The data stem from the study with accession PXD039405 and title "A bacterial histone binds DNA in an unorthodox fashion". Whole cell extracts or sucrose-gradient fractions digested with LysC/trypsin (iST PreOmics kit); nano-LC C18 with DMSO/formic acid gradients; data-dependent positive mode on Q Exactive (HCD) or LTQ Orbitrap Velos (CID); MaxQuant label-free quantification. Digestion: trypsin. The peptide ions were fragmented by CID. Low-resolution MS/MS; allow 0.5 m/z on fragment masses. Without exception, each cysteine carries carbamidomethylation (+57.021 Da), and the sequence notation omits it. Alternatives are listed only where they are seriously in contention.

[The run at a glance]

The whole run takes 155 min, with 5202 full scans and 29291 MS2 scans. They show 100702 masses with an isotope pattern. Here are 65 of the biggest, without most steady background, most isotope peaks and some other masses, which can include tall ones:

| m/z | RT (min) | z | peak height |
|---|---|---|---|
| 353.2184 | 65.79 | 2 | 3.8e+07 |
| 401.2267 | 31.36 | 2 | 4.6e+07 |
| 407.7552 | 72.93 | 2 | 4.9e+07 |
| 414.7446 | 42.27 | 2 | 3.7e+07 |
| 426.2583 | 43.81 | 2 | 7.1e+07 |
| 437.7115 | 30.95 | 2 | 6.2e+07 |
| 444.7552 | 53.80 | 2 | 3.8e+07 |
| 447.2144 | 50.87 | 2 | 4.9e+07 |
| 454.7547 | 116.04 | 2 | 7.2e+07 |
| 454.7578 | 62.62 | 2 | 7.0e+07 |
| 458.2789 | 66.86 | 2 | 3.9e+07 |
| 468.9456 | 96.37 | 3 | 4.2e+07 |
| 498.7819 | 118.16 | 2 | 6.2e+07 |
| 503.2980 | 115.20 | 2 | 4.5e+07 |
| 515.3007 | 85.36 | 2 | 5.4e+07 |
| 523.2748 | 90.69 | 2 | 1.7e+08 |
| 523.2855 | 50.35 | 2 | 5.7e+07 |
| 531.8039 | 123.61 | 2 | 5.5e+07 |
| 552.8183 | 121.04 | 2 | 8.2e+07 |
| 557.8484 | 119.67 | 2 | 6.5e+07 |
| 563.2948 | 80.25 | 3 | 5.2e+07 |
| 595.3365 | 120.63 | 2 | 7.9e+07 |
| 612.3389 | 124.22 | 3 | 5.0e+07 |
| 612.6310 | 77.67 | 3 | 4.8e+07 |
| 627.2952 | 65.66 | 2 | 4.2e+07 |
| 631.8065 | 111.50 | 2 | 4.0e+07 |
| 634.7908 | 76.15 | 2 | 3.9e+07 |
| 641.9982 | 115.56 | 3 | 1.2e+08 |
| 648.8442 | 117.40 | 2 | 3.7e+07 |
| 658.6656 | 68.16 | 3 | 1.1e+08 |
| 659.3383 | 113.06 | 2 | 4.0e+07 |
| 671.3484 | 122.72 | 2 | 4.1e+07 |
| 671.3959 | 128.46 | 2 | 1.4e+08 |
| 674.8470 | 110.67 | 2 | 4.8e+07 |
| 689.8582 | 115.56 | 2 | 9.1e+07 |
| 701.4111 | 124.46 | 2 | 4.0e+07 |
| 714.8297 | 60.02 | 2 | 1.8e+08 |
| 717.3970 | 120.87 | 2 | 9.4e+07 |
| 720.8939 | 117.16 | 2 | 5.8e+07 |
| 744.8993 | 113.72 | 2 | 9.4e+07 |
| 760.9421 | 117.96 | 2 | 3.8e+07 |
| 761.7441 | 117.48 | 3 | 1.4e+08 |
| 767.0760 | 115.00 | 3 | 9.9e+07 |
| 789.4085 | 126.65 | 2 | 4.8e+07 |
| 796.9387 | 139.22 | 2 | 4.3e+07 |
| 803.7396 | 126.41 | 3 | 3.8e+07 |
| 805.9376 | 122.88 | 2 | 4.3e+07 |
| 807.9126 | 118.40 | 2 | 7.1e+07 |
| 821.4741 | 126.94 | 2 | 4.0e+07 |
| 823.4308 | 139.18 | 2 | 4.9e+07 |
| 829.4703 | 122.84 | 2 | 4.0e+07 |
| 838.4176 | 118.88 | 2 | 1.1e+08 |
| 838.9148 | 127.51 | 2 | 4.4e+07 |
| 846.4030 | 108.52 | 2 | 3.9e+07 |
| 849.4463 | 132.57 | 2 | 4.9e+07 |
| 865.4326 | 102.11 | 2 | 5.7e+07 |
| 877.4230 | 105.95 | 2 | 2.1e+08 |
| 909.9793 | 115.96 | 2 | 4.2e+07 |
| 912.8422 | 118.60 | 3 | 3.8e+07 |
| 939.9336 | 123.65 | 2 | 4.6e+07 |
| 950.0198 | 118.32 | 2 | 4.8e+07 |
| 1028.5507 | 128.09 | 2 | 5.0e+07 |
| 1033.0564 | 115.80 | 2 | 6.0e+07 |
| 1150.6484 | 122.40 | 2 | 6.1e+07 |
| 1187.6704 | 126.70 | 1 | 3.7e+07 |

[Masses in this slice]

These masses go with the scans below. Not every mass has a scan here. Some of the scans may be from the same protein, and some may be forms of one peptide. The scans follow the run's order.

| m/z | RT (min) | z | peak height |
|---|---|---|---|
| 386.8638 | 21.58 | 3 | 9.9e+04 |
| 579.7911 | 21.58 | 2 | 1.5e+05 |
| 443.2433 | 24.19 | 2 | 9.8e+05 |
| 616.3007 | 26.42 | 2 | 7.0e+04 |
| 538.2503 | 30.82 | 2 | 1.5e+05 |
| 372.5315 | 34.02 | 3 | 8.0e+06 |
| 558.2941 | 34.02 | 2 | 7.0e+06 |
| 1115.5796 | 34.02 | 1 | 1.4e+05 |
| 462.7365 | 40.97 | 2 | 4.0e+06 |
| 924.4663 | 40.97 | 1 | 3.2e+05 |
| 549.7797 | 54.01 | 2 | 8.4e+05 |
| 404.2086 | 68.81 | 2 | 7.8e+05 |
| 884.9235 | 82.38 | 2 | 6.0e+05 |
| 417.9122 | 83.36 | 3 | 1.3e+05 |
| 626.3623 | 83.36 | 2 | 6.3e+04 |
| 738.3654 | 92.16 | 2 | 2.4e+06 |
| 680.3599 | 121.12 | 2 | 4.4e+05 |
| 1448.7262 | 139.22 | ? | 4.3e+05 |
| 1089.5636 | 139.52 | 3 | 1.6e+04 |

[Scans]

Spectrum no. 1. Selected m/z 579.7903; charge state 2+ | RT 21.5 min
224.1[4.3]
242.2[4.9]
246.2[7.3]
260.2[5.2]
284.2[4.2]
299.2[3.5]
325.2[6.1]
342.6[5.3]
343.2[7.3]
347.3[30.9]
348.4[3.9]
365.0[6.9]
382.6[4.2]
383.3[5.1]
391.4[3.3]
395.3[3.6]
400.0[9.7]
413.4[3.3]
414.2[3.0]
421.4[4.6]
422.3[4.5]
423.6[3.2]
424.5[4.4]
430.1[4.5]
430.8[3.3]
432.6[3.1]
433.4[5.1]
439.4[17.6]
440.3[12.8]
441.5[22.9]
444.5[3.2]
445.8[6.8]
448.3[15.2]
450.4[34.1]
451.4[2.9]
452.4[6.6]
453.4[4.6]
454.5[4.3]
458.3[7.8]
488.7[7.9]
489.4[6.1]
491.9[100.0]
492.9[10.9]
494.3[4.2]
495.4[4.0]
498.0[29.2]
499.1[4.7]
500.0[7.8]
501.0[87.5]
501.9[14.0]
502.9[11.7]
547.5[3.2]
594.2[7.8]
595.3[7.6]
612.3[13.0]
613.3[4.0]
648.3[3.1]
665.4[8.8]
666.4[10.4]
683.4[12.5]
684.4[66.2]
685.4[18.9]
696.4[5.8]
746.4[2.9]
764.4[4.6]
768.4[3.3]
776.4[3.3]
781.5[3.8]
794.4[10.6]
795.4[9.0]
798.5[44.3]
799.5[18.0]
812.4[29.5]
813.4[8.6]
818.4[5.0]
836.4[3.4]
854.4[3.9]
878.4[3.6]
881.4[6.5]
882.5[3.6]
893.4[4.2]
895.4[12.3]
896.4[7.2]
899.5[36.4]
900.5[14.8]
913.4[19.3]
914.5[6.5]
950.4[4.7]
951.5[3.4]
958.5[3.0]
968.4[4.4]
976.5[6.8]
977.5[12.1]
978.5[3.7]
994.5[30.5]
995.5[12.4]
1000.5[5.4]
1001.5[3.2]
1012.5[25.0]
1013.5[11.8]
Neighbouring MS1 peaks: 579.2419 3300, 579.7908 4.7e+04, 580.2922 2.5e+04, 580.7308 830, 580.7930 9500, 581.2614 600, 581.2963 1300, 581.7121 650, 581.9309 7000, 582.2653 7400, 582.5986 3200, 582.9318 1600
Sequence: TGTTNHAETVK
P(correct): 99%
Close rivals: none
Protein: Peptide methionine sulfoxide reductase MsrA (msrA, Q6MP12)
Assigned peaks:
- 242.2: b3-H2O
- 246.2: y2
- 260.2: b3
- 343.2: b4-H2O
- 347.3: y3
- 400.0: y7++
- 450.4: y8++
- 491.9: y9-H2O++
- 501.0: y9++
- 594.2: b6-H2O
- 612.3: b6
- 613.3: b6 M+1
- 665.4: b7-H2O
- 666.4: b7-NH3 or y6-H2O
- 683.4: b7
- 684.4: y6
- 685.4: y6 M+1
- 794.4: b8-H2O
- 798.5: y7
- 799.5: y7 M+1
- 812.4: b8
- 813.4: b8 M+1
- 881.4: y8-H2O
- 895.4: b9-H2O
- 899.5: y8
- 900.5: y8 M+1
- 913.4: b9
- 914.5: b9 M+1
- 994.5: b10-H2O
- 1000.5: y9
- 1001.5: y9 M+1
- 1012.5: b10
- 1013.5: b10 M+1

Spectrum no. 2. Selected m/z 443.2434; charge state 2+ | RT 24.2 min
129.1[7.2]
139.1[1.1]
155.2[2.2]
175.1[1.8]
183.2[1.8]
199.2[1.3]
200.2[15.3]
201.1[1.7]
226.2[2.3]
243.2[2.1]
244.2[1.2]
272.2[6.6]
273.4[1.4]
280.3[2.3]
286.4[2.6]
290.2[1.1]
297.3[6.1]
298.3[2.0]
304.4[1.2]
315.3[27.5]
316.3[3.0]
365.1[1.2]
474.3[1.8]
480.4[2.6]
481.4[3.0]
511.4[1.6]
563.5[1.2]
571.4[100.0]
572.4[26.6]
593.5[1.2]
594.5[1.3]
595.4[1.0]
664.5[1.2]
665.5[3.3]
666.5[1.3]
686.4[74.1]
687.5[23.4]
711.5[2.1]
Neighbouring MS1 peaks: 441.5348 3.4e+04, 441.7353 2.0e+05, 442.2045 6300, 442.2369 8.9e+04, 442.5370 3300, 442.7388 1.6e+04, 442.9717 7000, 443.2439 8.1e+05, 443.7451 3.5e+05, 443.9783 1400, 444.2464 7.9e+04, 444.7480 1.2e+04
Sequence: AKDPVAER
P(correct): 99%
Close rivals: none
Protein: Propionyl-CoA carboxylase beta chain (pccB, Q6MGR4)
Assigned peaks:
- 200.2: b2
- 297.3: b3-H2O
- 315.3: b3
- 571.4: y5
- 572.4: y5 M+1
- 686.4: y6
- 687.5: y6 M+1
- 711.5: b7

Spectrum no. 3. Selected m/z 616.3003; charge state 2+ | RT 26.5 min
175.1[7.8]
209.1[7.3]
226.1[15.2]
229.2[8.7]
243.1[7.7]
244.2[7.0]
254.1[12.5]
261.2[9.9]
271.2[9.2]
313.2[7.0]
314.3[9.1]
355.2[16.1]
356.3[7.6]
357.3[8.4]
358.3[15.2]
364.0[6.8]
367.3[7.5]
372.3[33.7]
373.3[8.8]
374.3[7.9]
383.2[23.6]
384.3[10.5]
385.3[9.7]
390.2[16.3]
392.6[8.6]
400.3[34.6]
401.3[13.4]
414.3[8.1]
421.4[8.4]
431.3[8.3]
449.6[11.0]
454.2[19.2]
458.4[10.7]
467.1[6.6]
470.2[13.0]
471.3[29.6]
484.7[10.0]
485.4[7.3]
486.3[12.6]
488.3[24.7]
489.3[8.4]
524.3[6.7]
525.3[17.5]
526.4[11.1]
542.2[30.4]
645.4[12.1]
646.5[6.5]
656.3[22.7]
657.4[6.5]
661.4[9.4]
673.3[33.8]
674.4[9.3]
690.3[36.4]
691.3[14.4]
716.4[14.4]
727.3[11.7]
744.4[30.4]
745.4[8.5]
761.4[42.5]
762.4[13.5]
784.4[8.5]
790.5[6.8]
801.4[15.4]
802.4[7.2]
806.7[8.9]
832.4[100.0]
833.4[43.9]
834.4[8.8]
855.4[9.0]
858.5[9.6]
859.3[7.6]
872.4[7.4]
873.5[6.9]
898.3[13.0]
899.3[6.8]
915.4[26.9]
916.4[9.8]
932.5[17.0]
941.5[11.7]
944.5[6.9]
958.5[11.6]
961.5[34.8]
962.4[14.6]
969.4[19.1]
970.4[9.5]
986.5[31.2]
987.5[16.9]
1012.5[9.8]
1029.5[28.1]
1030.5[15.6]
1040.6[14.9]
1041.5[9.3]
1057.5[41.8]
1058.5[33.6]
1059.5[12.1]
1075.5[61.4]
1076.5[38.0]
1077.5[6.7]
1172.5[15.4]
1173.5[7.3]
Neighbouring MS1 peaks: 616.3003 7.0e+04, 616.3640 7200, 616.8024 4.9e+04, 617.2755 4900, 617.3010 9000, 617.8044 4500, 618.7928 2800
Sequence: RNEAAMAGGGAAR
P(correct): 99%
Close rivals: none
Protein: Propionyl-CoA carboxylase beta chain (pccB, Q6MGR4)
Assigned peaks:
- 175.1: y1
- 229.2: y2-NH3
- 243.1: a2
- 254.1: b2-NH3
- 271.2: b2
- 372.3: a3
- 383.2: b3-NH3
- 400.3: b3
- 414.3: y5-NH3
- 431.3: y5
- 454.2: b4-NH3
- 471.3: b4
- 488.3: y6
- 489.3: y6 M+1
- 524.3: b5-H2O
- 525.3: b5-NH3
- 542.2: b5
- 656.3: b6-NH3
- 657.4: b6-NH3 M+1
- 673.3: b6
- 674.4: b6 M+1
- 690.3: y8
- 691.3: y8 M+1
- 727.3: b7-NH3
- 744.4: b7
- 745.4: b7 M+1
- 761.4: y9
- 762.4: y9 M+1
- 784.4: b8-NH3
- 801.4: b8
- 802.4: b8 M+1
- 832.4: y10
- 833.4: y10 M+1
- 858.5: b9
- 915.4: b10
- 916.4: b10 M+1
- 944.5: y11-NH3
- 958.5: a11
- 961.5: y11
- 962.4: y11 M+1
- 969.4: b11-NH3
- 970.4: b11-NH3 M+1
- 986.5: b11
- 987.5: b11 M+1
- 1040.6: b12-NH3
- 1041.5: b12-NH3 M+1
- 1057.5: b12
- 1058.5: b12 M+1
- 1075.5: y12
- 1076.5: y12 M+1

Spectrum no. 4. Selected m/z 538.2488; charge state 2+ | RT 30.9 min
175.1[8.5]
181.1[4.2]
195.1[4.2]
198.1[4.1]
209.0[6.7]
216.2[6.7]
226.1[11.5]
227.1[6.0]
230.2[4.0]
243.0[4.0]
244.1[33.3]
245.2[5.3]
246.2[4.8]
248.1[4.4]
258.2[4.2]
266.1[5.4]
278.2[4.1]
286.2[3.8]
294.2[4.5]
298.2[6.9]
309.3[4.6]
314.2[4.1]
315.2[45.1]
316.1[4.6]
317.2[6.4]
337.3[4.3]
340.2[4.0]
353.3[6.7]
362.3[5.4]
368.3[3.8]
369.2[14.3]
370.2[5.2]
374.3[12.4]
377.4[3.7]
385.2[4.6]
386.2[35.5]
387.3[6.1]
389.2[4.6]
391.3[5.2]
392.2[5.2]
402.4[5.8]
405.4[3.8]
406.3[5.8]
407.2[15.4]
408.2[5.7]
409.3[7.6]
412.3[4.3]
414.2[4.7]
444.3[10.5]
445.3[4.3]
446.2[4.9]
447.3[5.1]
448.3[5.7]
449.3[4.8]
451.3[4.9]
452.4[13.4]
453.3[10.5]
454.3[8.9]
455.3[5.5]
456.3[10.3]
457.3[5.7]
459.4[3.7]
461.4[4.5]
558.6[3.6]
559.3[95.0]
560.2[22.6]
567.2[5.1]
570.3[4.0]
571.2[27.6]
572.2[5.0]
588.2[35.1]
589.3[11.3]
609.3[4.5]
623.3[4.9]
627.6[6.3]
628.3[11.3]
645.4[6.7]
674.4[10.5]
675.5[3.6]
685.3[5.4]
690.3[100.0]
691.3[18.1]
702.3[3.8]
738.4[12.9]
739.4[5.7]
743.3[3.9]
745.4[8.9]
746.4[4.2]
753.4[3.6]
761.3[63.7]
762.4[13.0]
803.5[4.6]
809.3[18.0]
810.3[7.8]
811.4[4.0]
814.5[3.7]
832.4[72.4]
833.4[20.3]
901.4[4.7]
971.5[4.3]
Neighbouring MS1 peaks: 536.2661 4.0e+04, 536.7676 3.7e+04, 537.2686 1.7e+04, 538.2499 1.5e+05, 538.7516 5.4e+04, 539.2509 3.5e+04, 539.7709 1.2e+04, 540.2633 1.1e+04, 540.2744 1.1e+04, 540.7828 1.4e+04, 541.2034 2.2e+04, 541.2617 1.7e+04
Relative to scan 3, the neutral mass is about 156.10 Da lighter. Recurring here: that scan's y1, y8, y9 and y10. Shifted by that mass: scan 3's b3 to 244.1 (b2 here), b4 to 315.2 (b3 here), b5 to 386.2 (b4 here), b7 to 588.2 (b6 here), b9 to 702.3 (b8 here).
Sequence: NEAAMAGGGAAR
P(correct): 99%
Close rivals: none
Protein: Propionyl-CoA carboxylase beta chain (pccB, Q6MGR4)
Assigned peaks:
- 175.1: y1
- 216.2: a2
- 226.1: b2-H2O
- 244.1: b2
- 246.2: y2
- 298.2: b3-NH3
- 315.2: b3
- 317.2: y3
- 368.3: b4-H2O
- 369.2: b4-NH3
- 370.2: b4-NH3 M+1
- 374.3: y4
- 386.2: b4
- 387.3: b4 M+1
- 559.3: y7
- 560.2: y7 M+1
- 570.3: b6-H2O
- 571.2: b6-NH3
- 572.2: b6-NH3 M+1
- 588.2: b6
- 589.3: b6 M+1
- 628.3: b7-NH3
- 685.3: b8-NH3
- 690.3: y8
- 691.3: y8 M+1
- 702.3: b8
- 761.3: y9
- 762.4: y9 M+1
- 832.4: y10
- 833.4: y10 M+1
- 901.4: b11

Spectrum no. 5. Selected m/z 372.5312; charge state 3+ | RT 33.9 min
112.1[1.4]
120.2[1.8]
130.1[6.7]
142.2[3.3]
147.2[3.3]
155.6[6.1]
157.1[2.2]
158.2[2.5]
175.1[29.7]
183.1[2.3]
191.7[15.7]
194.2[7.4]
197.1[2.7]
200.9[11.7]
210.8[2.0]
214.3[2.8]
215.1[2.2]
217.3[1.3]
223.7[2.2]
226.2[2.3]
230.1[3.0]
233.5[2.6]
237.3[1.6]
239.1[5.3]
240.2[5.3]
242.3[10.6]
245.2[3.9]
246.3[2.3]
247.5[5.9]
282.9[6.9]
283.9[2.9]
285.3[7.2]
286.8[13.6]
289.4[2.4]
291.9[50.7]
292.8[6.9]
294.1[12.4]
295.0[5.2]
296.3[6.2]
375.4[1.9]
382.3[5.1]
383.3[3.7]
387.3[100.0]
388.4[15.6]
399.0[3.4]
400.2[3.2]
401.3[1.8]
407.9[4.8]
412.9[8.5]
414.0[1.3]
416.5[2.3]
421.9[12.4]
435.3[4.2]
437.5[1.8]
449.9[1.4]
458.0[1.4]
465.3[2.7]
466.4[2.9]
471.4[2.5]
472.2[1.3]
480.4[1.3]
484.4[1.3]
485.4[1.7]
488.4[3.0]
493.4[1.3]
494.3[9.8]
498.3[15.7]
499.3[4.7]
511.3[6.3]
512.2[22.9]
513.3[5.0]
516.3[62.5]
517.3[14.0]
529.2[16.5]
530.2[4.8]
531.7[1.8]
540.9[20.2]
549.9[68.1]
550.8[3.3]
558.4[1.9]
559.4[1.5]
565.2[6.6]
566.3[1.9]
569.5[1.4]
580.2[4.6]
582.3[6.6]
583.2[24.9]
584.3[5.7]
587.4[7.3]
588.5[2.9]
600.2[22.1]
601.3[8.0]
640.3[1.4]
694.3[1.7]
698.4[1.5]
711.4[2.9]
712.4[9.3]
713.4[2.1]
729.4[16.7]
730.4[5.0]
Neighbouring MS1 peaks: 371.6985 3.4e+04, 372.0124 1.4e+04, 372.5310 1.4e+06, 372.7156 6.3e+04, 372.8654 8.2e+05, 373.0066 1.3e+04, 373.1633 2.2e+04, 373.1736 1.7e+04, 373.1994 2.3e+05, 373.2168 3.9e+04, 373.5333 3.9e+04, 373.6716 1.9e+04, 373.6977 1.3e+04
Sequence: QRDEAEIVR
P(correct): 99%
Close rivals: none
Protein: Peptide methionine sulfoxide reductase MsrA (msrA, Q6MP12)
Assigned peaks:
- 175.1: y1
- 200.9: b3++
- 291.9: b5-H2O++
- 294.1: y5++
- 387.3: y3
- 388.4: y3 M+1
- 412.9: b7-H2O++
- 421.9: b7++
- 494.3: y8++
- 498.3: y4-H2O
- 512.2: b4-NH3
- 513.3: b4-NH3 M+1
- 516.3: y4
- 517.3: y4 M+1
- 529.2: b4
- 530.2: b4 M+1
- 583.2: b5-NH3
- 584.3: b5-NH3 M+1
- 587.4: y5
- 588.5: y5 M+1
- 600.2: b5
- 601.3: b5 M+1
- 729.4: b6
- 730.4: b6 M+1

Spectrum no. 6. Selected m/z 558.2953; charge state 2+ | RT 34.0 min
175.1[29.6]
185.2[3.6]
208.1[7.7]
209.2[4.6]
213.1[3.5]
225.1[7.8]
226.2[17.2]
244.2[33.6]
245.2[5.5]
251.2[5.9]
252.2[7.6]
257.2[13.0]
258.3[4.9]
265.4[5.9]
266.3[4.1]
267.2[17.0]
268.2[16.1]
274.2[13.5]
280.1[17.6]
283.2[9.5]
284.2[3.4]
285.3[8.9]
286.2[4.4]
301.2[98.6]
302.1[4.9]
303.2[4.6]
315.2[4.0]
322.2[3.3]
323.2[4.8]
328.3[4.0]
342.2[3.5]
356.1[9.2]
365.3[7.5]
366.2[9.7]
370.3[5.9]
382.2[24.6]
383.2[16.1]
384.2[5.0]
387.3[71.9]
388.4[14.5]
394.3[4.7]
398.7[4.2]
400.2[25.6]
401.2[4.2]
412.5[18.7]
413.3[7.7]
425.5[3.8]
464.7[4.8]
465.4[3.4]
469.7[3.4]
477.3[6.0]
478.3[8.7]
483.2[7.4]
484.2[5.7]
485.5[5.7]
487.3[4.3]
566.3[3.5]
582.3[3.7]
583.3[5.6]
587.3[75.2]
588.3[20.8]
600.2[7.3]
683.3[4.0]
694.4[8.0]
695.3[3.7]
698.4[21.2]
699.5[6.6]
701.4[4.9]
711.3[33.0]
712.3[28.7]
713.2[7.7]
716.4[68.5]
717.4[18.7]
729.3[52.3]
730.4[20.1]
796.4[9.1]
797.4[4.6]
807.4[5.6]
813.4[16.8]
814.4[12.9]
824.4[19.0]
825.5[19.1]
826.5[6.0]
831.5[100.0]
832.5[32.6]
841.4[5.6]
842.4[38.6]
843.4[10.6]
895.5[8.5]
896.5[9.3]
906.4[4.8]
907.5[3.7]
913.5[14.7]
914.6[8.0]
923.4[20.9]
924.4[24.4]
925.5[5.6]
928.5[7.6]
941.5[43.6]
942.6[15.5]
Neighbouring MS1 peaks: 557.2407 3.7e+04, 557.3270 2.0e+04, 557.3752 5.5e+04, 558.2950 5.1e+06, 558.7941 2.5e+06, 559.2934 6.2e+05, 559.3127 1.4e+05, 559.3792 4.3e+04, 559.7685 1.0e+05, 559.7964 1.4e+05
Same neutral mass as scan 5, at another charge and at about the same time. Recurring here: that scan's b5, b6, y1, y3 and y5.
Sequence: QRDEAEIVR
P(correct): 99%
Close rivals: none
Protein: Peptide methionine sulfoxide reductase MsrA (msrA, Q6MP12)
Assigned peaks:
- 175.1: y1
- 257.2: a2 or y2-NH3
- 267.2: b2-H2O
- 274.2: y2
- 285.3: b2
- 370.3: y3-NH3
- 382.2: b3-H2O
- 387.3: y3
- 388.4: y3 M+1
- 400.2: b3
- 401.2: b3 M+1
- 582.3: b5-H2O
- 583.3: b5-NH3
- 587.3: y5
- 588.3: y5 M+1
- 600.2: b5
- 698.4: y6-H2O
- 711.3: b6-H2O
- 716.4: y6
- 717.4: y6 M+1
- 729.3: b6
- 730.4: b6 M+1
- 813.4: y7-H2O
- 824.4: b7-H2O
- 825.5: b7-NH3
- 826.5: b7-NH3 M+1
- 831.5: y7
- 832.5: y7 M+1
- 842.4: b7
- 843.4: b7 M+1
- 913.5: a8
- 923.4: b8-H2O
- 924.4: b8-NH3
- 925.5: b8-NH3 M+1
- 941.5: b8
- 942.6: b8 M+1

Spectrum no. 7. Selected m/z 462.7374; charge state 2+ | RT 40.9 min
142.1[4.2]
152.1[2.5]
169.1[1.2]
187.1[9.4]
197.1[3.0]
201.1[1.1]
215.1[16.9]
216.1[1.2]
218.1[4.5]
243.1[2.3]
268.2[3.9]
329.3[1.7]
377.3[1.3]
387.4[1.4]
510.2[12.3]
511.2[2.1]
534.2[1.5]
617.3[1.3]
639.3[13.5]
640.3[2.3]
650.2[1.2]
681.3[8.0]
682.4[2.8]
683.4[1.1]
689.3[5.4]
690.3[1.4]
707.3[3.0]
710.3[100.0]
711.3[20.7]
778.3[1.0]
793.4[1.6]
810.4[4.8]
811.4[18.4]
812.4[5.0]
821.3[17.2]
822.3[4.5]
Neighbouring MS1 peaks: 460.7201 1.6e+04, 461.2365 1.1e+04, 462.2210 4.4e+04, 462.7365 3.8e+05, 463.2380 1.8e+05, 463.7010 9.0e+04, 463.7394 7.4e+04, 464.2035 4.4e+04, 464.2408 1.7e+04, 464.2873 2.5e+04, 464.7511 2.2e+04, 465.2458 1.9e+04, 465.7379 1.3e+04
Sequence: LTAEYEAK
P(correct): 99%
Close rivals: none
Protein: Propionyl-CoA carboxylase beta chain (pccB, Q6MGR4)
Assigned peaks:
- 187.1: a2
- 197.1: b2-H2O
- 215.1: b2
- 218.1: y2
- 268.2: b3-H2O
- 510.2: y4
- 511.2: y4 M+1
- 639.3: y5
- 640.3: y5 M+1
- 689.3: b6-H2O
- 690.3: b6-H2O M+1
- 707.3: b6
- 710.3: y6
- 711.3: y6 M+1
- 778.3: b7
- 793.4: y7-H2O
- 811.4: y7
- 812.4: y7 M+1

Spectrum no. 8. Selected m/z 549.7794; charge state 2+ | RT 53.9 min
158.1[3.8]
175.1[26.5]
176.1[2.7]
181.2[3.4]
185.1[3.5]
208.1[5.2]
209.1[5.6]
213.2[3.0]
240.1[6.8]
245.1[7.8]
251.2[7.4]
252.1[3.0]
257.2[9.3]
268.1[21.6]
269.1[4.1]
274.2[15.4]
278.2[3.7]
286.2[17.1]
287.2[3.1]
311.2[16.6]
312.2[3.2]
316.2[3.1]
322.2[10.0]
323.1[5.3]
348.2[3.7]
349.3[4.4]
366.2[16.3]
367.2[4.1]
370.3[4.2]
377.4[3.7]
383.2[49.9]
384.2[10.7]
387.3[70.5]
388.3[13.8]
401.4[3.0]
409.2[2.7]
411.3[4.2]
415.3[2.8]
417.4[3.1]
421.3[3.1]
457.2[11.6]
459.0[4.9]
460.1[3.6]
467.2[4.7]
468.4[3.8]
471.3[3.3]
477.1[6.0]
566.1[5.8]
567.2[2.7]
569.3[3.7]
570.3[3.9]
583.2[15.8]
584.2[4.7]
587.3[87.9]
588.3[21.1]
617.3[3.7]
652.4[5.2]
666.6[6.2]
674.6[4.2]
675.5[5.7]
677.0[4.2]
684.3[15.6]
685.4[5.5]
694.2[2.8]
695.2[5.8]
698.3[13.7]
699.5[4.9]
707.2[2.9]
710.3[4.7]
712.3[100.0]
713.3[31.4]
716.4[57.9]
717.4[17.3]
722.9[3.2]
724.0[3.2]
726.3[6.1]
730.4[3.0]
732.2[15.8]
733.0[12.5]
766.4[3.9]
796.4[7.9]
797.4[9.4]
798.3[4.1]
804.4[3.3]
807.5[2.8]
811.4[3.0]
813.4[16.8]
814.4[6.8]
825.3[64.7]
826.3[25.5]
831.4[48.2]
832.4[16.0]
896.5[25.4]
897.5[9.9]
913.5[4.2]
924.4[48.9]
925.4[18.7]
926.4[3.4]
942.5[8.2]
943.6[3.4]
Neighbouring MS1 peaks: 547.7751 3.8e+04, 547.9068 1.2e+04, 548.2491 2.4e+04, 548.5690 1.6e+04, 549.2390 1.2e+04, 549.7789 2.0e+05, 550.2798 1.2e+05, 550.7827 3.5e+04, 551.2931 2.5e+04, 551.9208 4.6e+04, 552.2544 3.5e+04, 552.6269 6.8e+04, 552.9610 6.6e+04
Compared with scan 5, this peptide measures about 17.03 Da lighter. Shared peaks include scan 5's y1, y3 and y5. Moved by the same mass: that scan's b5 to 583.2, b6 to 712.3.
Sequence: (pyro)-QRDEAEIVR
P(correct): 99%
Close rivals: none
Protein: Peptide methionine sulfoxide reductase MsrA (msrA, Q6MP12)
Assigned peaks:
- 158.1: y1-NH3
- 175.1: y1
- 240.1: a2
- 251.2: b2-NH3
- 268.1: b2
- 274.2: y2
- 366.2: b3-NH3
- 367.2: b3-NH3 M+1
- 383.2: b3
- 384.2: b3 M+1
- 387.3: y3
- 388.3: y3 M+1
- 570.3: y5-NH3
- 583.2: b5
- 584.2: b5 M+1
- 587.3: y5
- 588.3: y5 M+1
- 684.3: a6
- 694.2: b6-H2O
- 695.2: b6-NH3
- 698.3: y6-H2O
- 699.5: y6-H2O M+1
- 712.3: b6
- 713.3: b6 M+1
- 716.4: y6
- 717.4: y6 M+1
- 797.4: a7
- 813.4: y7-H2O
- 825.3: b7
- 826.3: b7 M+1
- 831.4: y7
- 832.4: y7 M+1
- 896.5: a8
- 924.4: b8
- 925.4: b8 M+1

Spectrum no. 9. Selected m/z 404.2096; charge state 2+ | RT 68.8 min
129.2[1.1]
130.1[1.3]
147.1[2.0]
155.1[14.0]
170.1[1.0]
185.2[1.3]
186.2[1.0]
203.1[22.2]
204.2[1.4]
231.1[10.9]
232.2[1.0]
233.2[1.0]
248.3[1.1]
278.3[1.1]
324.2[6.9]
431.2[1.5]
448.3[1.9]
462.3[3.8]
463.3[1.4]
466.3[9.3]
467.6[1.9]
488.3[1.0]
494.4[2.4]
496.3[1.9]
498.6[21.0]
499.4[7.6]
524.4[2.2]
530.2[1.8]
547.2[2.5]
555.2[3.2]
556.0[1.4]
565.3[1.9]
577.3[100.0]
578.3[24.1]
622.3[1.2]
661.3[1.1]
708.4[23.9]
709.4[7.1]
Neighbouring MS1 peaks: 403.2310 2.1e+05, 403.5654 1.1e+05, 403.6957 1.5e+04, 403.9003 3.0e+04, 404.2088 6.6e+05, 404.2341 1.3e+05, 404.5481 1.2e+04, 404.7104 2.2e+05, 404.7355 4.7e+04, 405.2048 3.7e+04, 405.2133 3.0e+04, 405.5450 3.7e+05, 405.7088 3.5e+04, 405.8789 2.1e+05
Sequence: VMDLAMK
P(correct): 98%
Close rivals: none
Protein: Propionyl-CoA carboxylase beta chain (pccB, Q6MGR4)
Assigned peaks:
- 203.1: a2
- 231.1: b2
- 462.3: y4
- 463.3: y4 M+1
- 577.3: y5
- 578.3: y5 M+1
- 708.4: y6
- 709.4: y6 M+1

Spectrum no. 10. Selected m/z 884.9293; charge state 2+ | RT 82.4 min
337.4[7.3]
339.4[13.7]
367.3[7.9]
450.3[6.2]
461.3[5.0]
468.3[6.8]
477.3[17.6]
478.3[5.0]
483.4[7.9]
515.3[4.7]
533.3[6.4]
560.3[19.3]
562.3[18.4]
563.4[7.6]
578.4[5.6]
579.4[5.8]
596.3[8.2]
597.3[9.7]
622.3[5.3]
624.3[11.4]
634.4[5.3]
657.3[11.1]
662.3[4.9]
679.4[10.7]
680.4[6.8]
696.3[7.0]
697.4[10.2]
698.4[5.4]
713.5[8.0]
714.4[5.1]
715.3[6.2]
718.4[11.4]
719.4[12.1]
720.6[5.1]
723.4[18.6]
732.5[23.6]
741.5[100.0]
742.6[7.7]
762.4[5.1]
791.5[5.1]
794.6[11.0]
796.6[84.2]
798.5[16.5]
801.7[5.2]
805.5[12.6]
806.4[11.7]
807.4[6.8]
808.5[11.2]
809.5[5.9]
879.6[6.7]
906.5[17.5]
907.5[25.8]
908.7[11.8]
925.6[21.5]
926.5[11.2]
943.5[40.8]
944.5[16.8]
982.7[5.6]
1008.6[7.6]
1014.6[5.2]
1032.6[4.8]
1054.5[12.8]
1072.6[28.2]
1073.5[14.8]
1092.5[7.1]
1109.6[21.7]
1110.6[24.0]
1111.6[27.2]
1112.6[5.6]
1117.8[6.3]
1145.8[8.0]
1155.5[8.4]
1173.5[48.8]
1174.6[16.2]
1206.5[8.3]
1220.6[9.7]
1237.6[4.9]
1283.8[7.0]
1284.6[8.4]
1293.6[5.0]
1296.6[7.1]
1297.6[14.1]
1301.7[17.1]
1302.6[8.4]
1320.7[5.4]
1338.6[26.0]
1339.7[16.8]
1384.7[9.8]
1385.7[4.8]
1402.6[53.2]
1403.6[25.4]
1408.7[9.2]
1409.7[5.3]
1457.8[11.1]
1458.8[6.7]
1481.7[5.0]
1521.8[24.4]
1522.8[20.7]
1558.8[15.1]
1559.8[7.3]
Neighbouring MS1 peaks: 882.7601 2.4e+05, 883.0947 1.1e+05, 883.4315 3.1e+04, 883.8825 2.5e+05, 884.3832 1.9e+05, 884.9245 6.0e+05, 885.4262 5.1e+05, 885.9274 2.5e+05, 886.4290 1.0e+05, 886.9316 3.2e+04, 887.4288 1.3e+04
Sequence: LPGVTQTEVGYM(ox)GGDTK
P(correct): 90%
Close rivals: none
Protein: Peptide methionine sulfoxide reductase MsrA (msrA, Q6MP12)
Assigned peaks:
- 339.4: a4
- 367.3: b4
- 450.3: b5-H2O
- 468.3: b5
- 477.3: y5
- 478.3: y5 M+1
- 578.4: b6-H2O
- 579.4: b6-NH3
- 596.3: b6
- 624.3: y6
- 679.4: b7-H2O
- 697.4: b7
- 698.4: b7 M+1
- 798.5: a8
- 808.5: b8-H2O
- 907.5: b9-H2O
- 908.7: b9-H2O M+1
- 925.6: b9
- 943.5: y9
- 944.5: y9 M+1
- 982.7: b10
- 1054.5: y10-H2O
- 1072.6: y10
- 1073.5: y10 M+1
- 1145.8: b11
- 1173.5: y11
- 1174.6: y11 M+1
- 1284.6: y12-NH3
- 1301.7: y12
- 1302.6: y12 M+1
- 1384.7: y13-H2O
- 1402.6: y13
- 1403.6: y13 M+1
- 1521.8: b15
- 1522.8: b15 M+1
- 1558.8: y15
- 1559.8: y15 M+1

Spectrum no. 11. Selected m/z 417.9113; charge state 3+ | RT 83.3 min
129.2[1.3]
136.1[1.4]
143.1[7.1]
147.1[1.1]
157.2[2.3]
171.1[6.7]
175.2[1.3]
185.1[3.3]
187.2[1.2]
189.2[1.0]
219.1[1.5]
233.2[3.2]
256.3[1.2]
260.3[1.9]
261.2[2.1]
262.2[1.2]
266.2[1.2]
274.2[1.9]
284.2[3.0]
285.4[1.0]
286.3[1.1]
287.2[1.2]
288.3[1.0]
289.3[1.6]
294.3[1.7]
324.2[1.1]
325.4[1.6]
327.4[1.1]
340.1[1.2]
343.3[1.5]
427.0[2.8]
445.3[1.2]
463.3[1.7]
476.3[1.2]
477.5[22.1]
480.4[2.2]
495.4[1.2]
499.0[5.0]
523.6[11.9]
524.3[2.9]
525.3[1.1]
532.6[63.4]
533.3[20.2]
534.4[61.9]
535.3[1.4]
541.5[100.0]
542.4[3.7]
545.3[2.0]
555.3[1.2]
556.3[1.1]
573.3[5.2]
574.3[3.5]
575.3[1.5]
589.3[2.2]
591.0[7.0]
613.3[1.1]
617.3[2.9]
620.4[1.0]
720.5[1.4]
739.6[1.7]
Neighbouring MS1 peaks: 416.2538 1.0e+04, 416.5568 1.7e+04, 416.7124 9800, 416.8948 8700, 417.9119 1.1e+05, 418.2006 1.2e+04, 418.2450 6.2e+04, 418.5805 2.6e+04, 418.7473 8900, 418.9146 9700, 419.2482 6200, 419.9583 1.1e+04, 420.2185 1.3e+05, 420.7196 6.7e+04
Sequence: AVQTIGHWVLK
P(correct): 99%
Close rivals: none
Protein: Putative carboxylesterase (Bd0283, Q6MR18)
Assigned peaks:
- 143.1: a2
- 171.1: b2
- 427.0: y7++
- 477.5: y8++
- 541.5: y9++
- 591.0: y10++

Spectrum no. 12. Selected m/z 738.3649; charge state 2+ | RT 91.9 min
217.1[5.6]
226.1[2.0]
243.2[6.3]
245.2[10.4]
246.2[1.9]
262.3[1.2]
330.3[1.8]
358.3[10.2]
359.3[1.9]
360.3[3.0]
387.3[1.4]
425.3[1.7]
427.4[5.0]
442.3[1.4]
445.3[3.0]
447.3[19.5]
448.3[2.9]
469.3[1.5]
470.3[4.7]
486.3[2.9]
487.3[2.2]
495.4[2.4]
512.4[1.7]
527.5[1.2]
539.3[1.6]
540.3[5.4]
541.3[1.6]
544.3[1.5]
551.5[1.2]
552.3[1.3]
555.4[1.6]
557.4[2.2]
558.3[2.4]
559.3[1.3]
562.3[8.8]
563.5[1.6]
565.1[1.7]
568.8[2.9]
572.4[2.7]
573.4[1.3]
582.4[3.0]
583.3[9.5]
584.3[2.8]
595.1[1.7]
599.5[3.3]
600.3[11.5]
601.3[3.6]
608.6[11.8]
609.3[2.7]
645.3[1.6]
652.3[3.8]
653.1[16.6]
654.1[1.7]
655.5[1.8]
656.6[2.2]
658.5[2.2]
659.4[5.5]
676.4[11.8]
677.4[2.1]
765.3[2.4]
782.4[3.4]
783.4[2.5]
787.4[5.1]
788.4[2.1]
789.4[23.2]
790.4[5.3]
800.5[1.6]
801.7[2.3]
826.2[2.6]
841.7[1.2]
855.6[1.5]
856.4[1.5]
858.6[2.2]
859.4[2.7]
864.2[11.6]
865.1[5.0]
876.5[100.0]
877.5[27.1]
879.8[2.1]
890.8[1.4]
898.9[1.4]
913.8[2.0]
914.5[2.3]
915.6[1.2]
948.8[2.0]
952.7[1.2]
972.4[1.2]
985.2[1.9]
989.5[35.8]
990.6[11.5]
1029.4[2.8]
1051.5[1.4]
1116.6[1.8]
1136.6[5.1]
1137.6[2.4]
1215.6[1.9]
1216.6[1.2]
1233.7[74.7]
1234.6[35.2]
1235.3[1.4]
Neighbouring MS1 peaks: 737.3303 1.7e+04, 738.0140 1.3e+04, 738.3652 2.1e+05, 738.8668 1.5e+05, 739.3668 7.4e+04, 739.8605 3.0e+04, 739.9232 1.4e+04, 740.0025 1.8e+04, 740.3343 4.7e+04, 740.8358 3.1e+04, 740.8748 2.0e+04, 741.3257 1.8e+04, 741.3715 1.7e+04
Sequence: NGAPFISINDSGGAR
P(correct): 99%
Close rivals: none
Protein: Propionyl-CoA carboxylase beta chain (pccB, Q6MGR4)
Assigned peaks:
- 243.2: b3
- 360.3: y4
- 447.3: y5
- 448.3: y5 M+1
- 470.3: b5-NH3
- 495.4: y10++
- 562.3: y6
- 563.5: y6 M+1
- 568.8: y11++
- 572.4: a6
- 582.4: b6-H2O
- 583.3: b6-NH3
- 584.3: b6-NH3 M+1
- 600.3: b6
- 601.3: b6 M+1
- 608.6: y12-H2O++
- 653.1: y13++
- 676.4: y7
- 677.4: y7 M+1
- 789.4: y8
- 790.4: y8 M+1
- 859.4: y9-NH3
- 876.5: y9
- 877.5: y9 M+1
- 914.5: b9
- 915.6: b9 M+1
- 989.5: y10
- 990.6: y10 M+1
- 1136.6: y11
- 1137.6: y11 M+1
- 1233.7: y12
- 1234.6: y12 M+1

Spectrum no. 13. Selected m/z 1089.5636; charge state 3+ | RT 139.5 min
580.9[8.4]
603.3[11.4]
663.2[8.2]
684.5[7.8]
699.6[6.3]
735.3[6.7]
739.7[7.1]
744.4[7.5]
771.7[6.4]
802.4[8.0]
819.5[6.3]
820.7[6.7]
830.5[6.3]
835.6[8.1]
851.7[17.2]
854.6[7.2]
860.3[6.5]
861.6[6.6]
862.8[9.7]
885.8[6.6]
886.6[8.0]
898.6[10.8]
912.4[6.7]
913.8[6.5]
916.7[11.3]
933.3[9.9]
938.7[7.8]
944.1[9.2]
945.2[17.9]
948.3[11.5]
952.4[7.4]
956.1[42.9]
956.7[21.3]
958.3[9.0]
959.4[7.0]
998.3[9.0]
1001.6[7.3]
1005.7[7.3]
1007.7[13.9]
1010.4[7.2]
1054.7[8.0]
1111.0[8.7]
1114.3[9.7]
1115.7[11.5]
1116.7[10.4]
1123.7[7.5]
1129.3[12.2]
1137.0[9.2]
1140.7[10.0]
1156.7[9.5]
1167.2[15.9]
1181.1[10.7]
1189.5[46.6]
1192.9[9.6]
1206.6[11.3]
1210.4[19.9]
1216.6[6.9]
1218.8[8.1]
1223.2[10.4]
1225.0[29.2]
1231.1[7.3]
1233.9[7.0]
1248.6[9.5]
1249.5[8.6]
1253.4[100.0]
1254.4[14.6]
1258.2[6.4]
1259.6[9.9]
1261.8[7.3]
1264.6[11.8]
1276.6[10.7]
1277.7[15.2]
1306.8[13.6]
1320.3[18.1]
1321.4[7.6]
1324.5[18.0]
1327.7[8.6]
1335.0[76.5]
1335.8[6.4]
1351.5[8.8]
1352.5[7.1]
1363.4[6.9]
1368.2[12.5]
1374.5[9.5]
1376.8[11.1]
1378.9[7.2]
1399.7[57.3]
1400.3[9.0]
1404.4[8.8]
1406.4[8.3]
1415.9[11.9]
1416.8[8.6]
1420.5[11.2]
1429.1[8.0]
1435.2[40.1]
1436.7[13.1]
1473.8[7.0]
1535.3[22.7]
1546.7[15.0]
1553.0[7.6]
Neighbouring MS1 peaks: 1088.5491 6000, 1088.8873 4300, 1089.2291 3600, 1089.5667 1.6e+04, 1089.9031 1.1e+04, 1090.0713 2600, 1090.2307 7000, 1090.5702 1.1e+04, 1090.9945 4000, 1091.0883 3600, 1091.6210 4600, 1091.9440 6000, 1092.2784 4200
Sequence: no reliable match

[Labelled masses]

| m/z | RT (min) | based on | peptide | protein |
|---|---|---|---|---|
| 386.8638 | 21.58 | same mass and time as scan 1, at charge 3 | TGTTNHAETVK | msrA |
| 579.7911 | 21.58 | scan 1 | TGTTNHAETVK | msrA |
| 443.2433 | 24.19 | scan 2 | AKDPVAER | pccB |
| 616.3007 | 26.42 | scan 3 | RNEAAMAGGGAAR | pccB |
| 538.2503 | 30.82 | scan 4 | NEAAMAGGGAAR | pccB |
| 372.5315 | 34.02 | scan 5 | QRDEAEIVR | msrA |
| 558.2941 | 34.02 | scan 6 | QRDEAEIVR | msrA |
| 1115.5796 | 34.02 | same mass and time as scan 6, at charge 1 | QRDEAEIVR | msrA |
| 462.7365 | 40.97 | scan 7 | LTAEYEAK | pccB |
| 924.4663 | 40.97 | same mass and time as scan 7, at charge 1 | LTAEYEAK | pccB |
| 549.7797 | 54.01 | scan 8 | (pyro)-QRDEAEIVR | msrA |
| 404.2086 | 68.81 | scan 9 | VMDLAMK | pccB |
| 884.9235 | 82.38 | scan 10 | LPGVTQTEVGYM(ox)GGDTK | msrA |
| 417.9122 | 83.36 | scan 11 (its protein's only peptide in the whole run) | AVQTIGHWVLK | Putative carboxylesterase (Q6MR18) (rests on one peptide) |
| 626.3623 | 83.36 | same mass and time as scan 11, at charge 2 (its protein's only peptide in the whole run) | AVQTIGHWVLK | Putative carboxylesterase (Q6MR18) (rests on one peptide) |
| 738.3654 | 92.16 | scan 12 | NGAPFISINDSGGAR | pccB |
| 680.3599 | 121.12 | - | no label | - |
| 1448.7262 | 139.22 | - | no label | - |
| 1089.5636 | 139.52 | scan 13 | no label | - |

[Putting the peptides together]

- Scans 1, 5, 6, 8 and 10: 3 peptides of Peptide methionine sulfoxide reductase MsrA (msrA, Q6MP12). These scans cover residues 56-72, 81-91 and 139-147 of its 200 residues.
- Scans 2, 3, 4, 7, 9 and 12: 6 peptides of Propionyl-CoA carboxylase beta chain (pccB, Q6MGR4). These scans cover residues 19-31, 119-140, 455-462 and 465-472 of its 522 residues.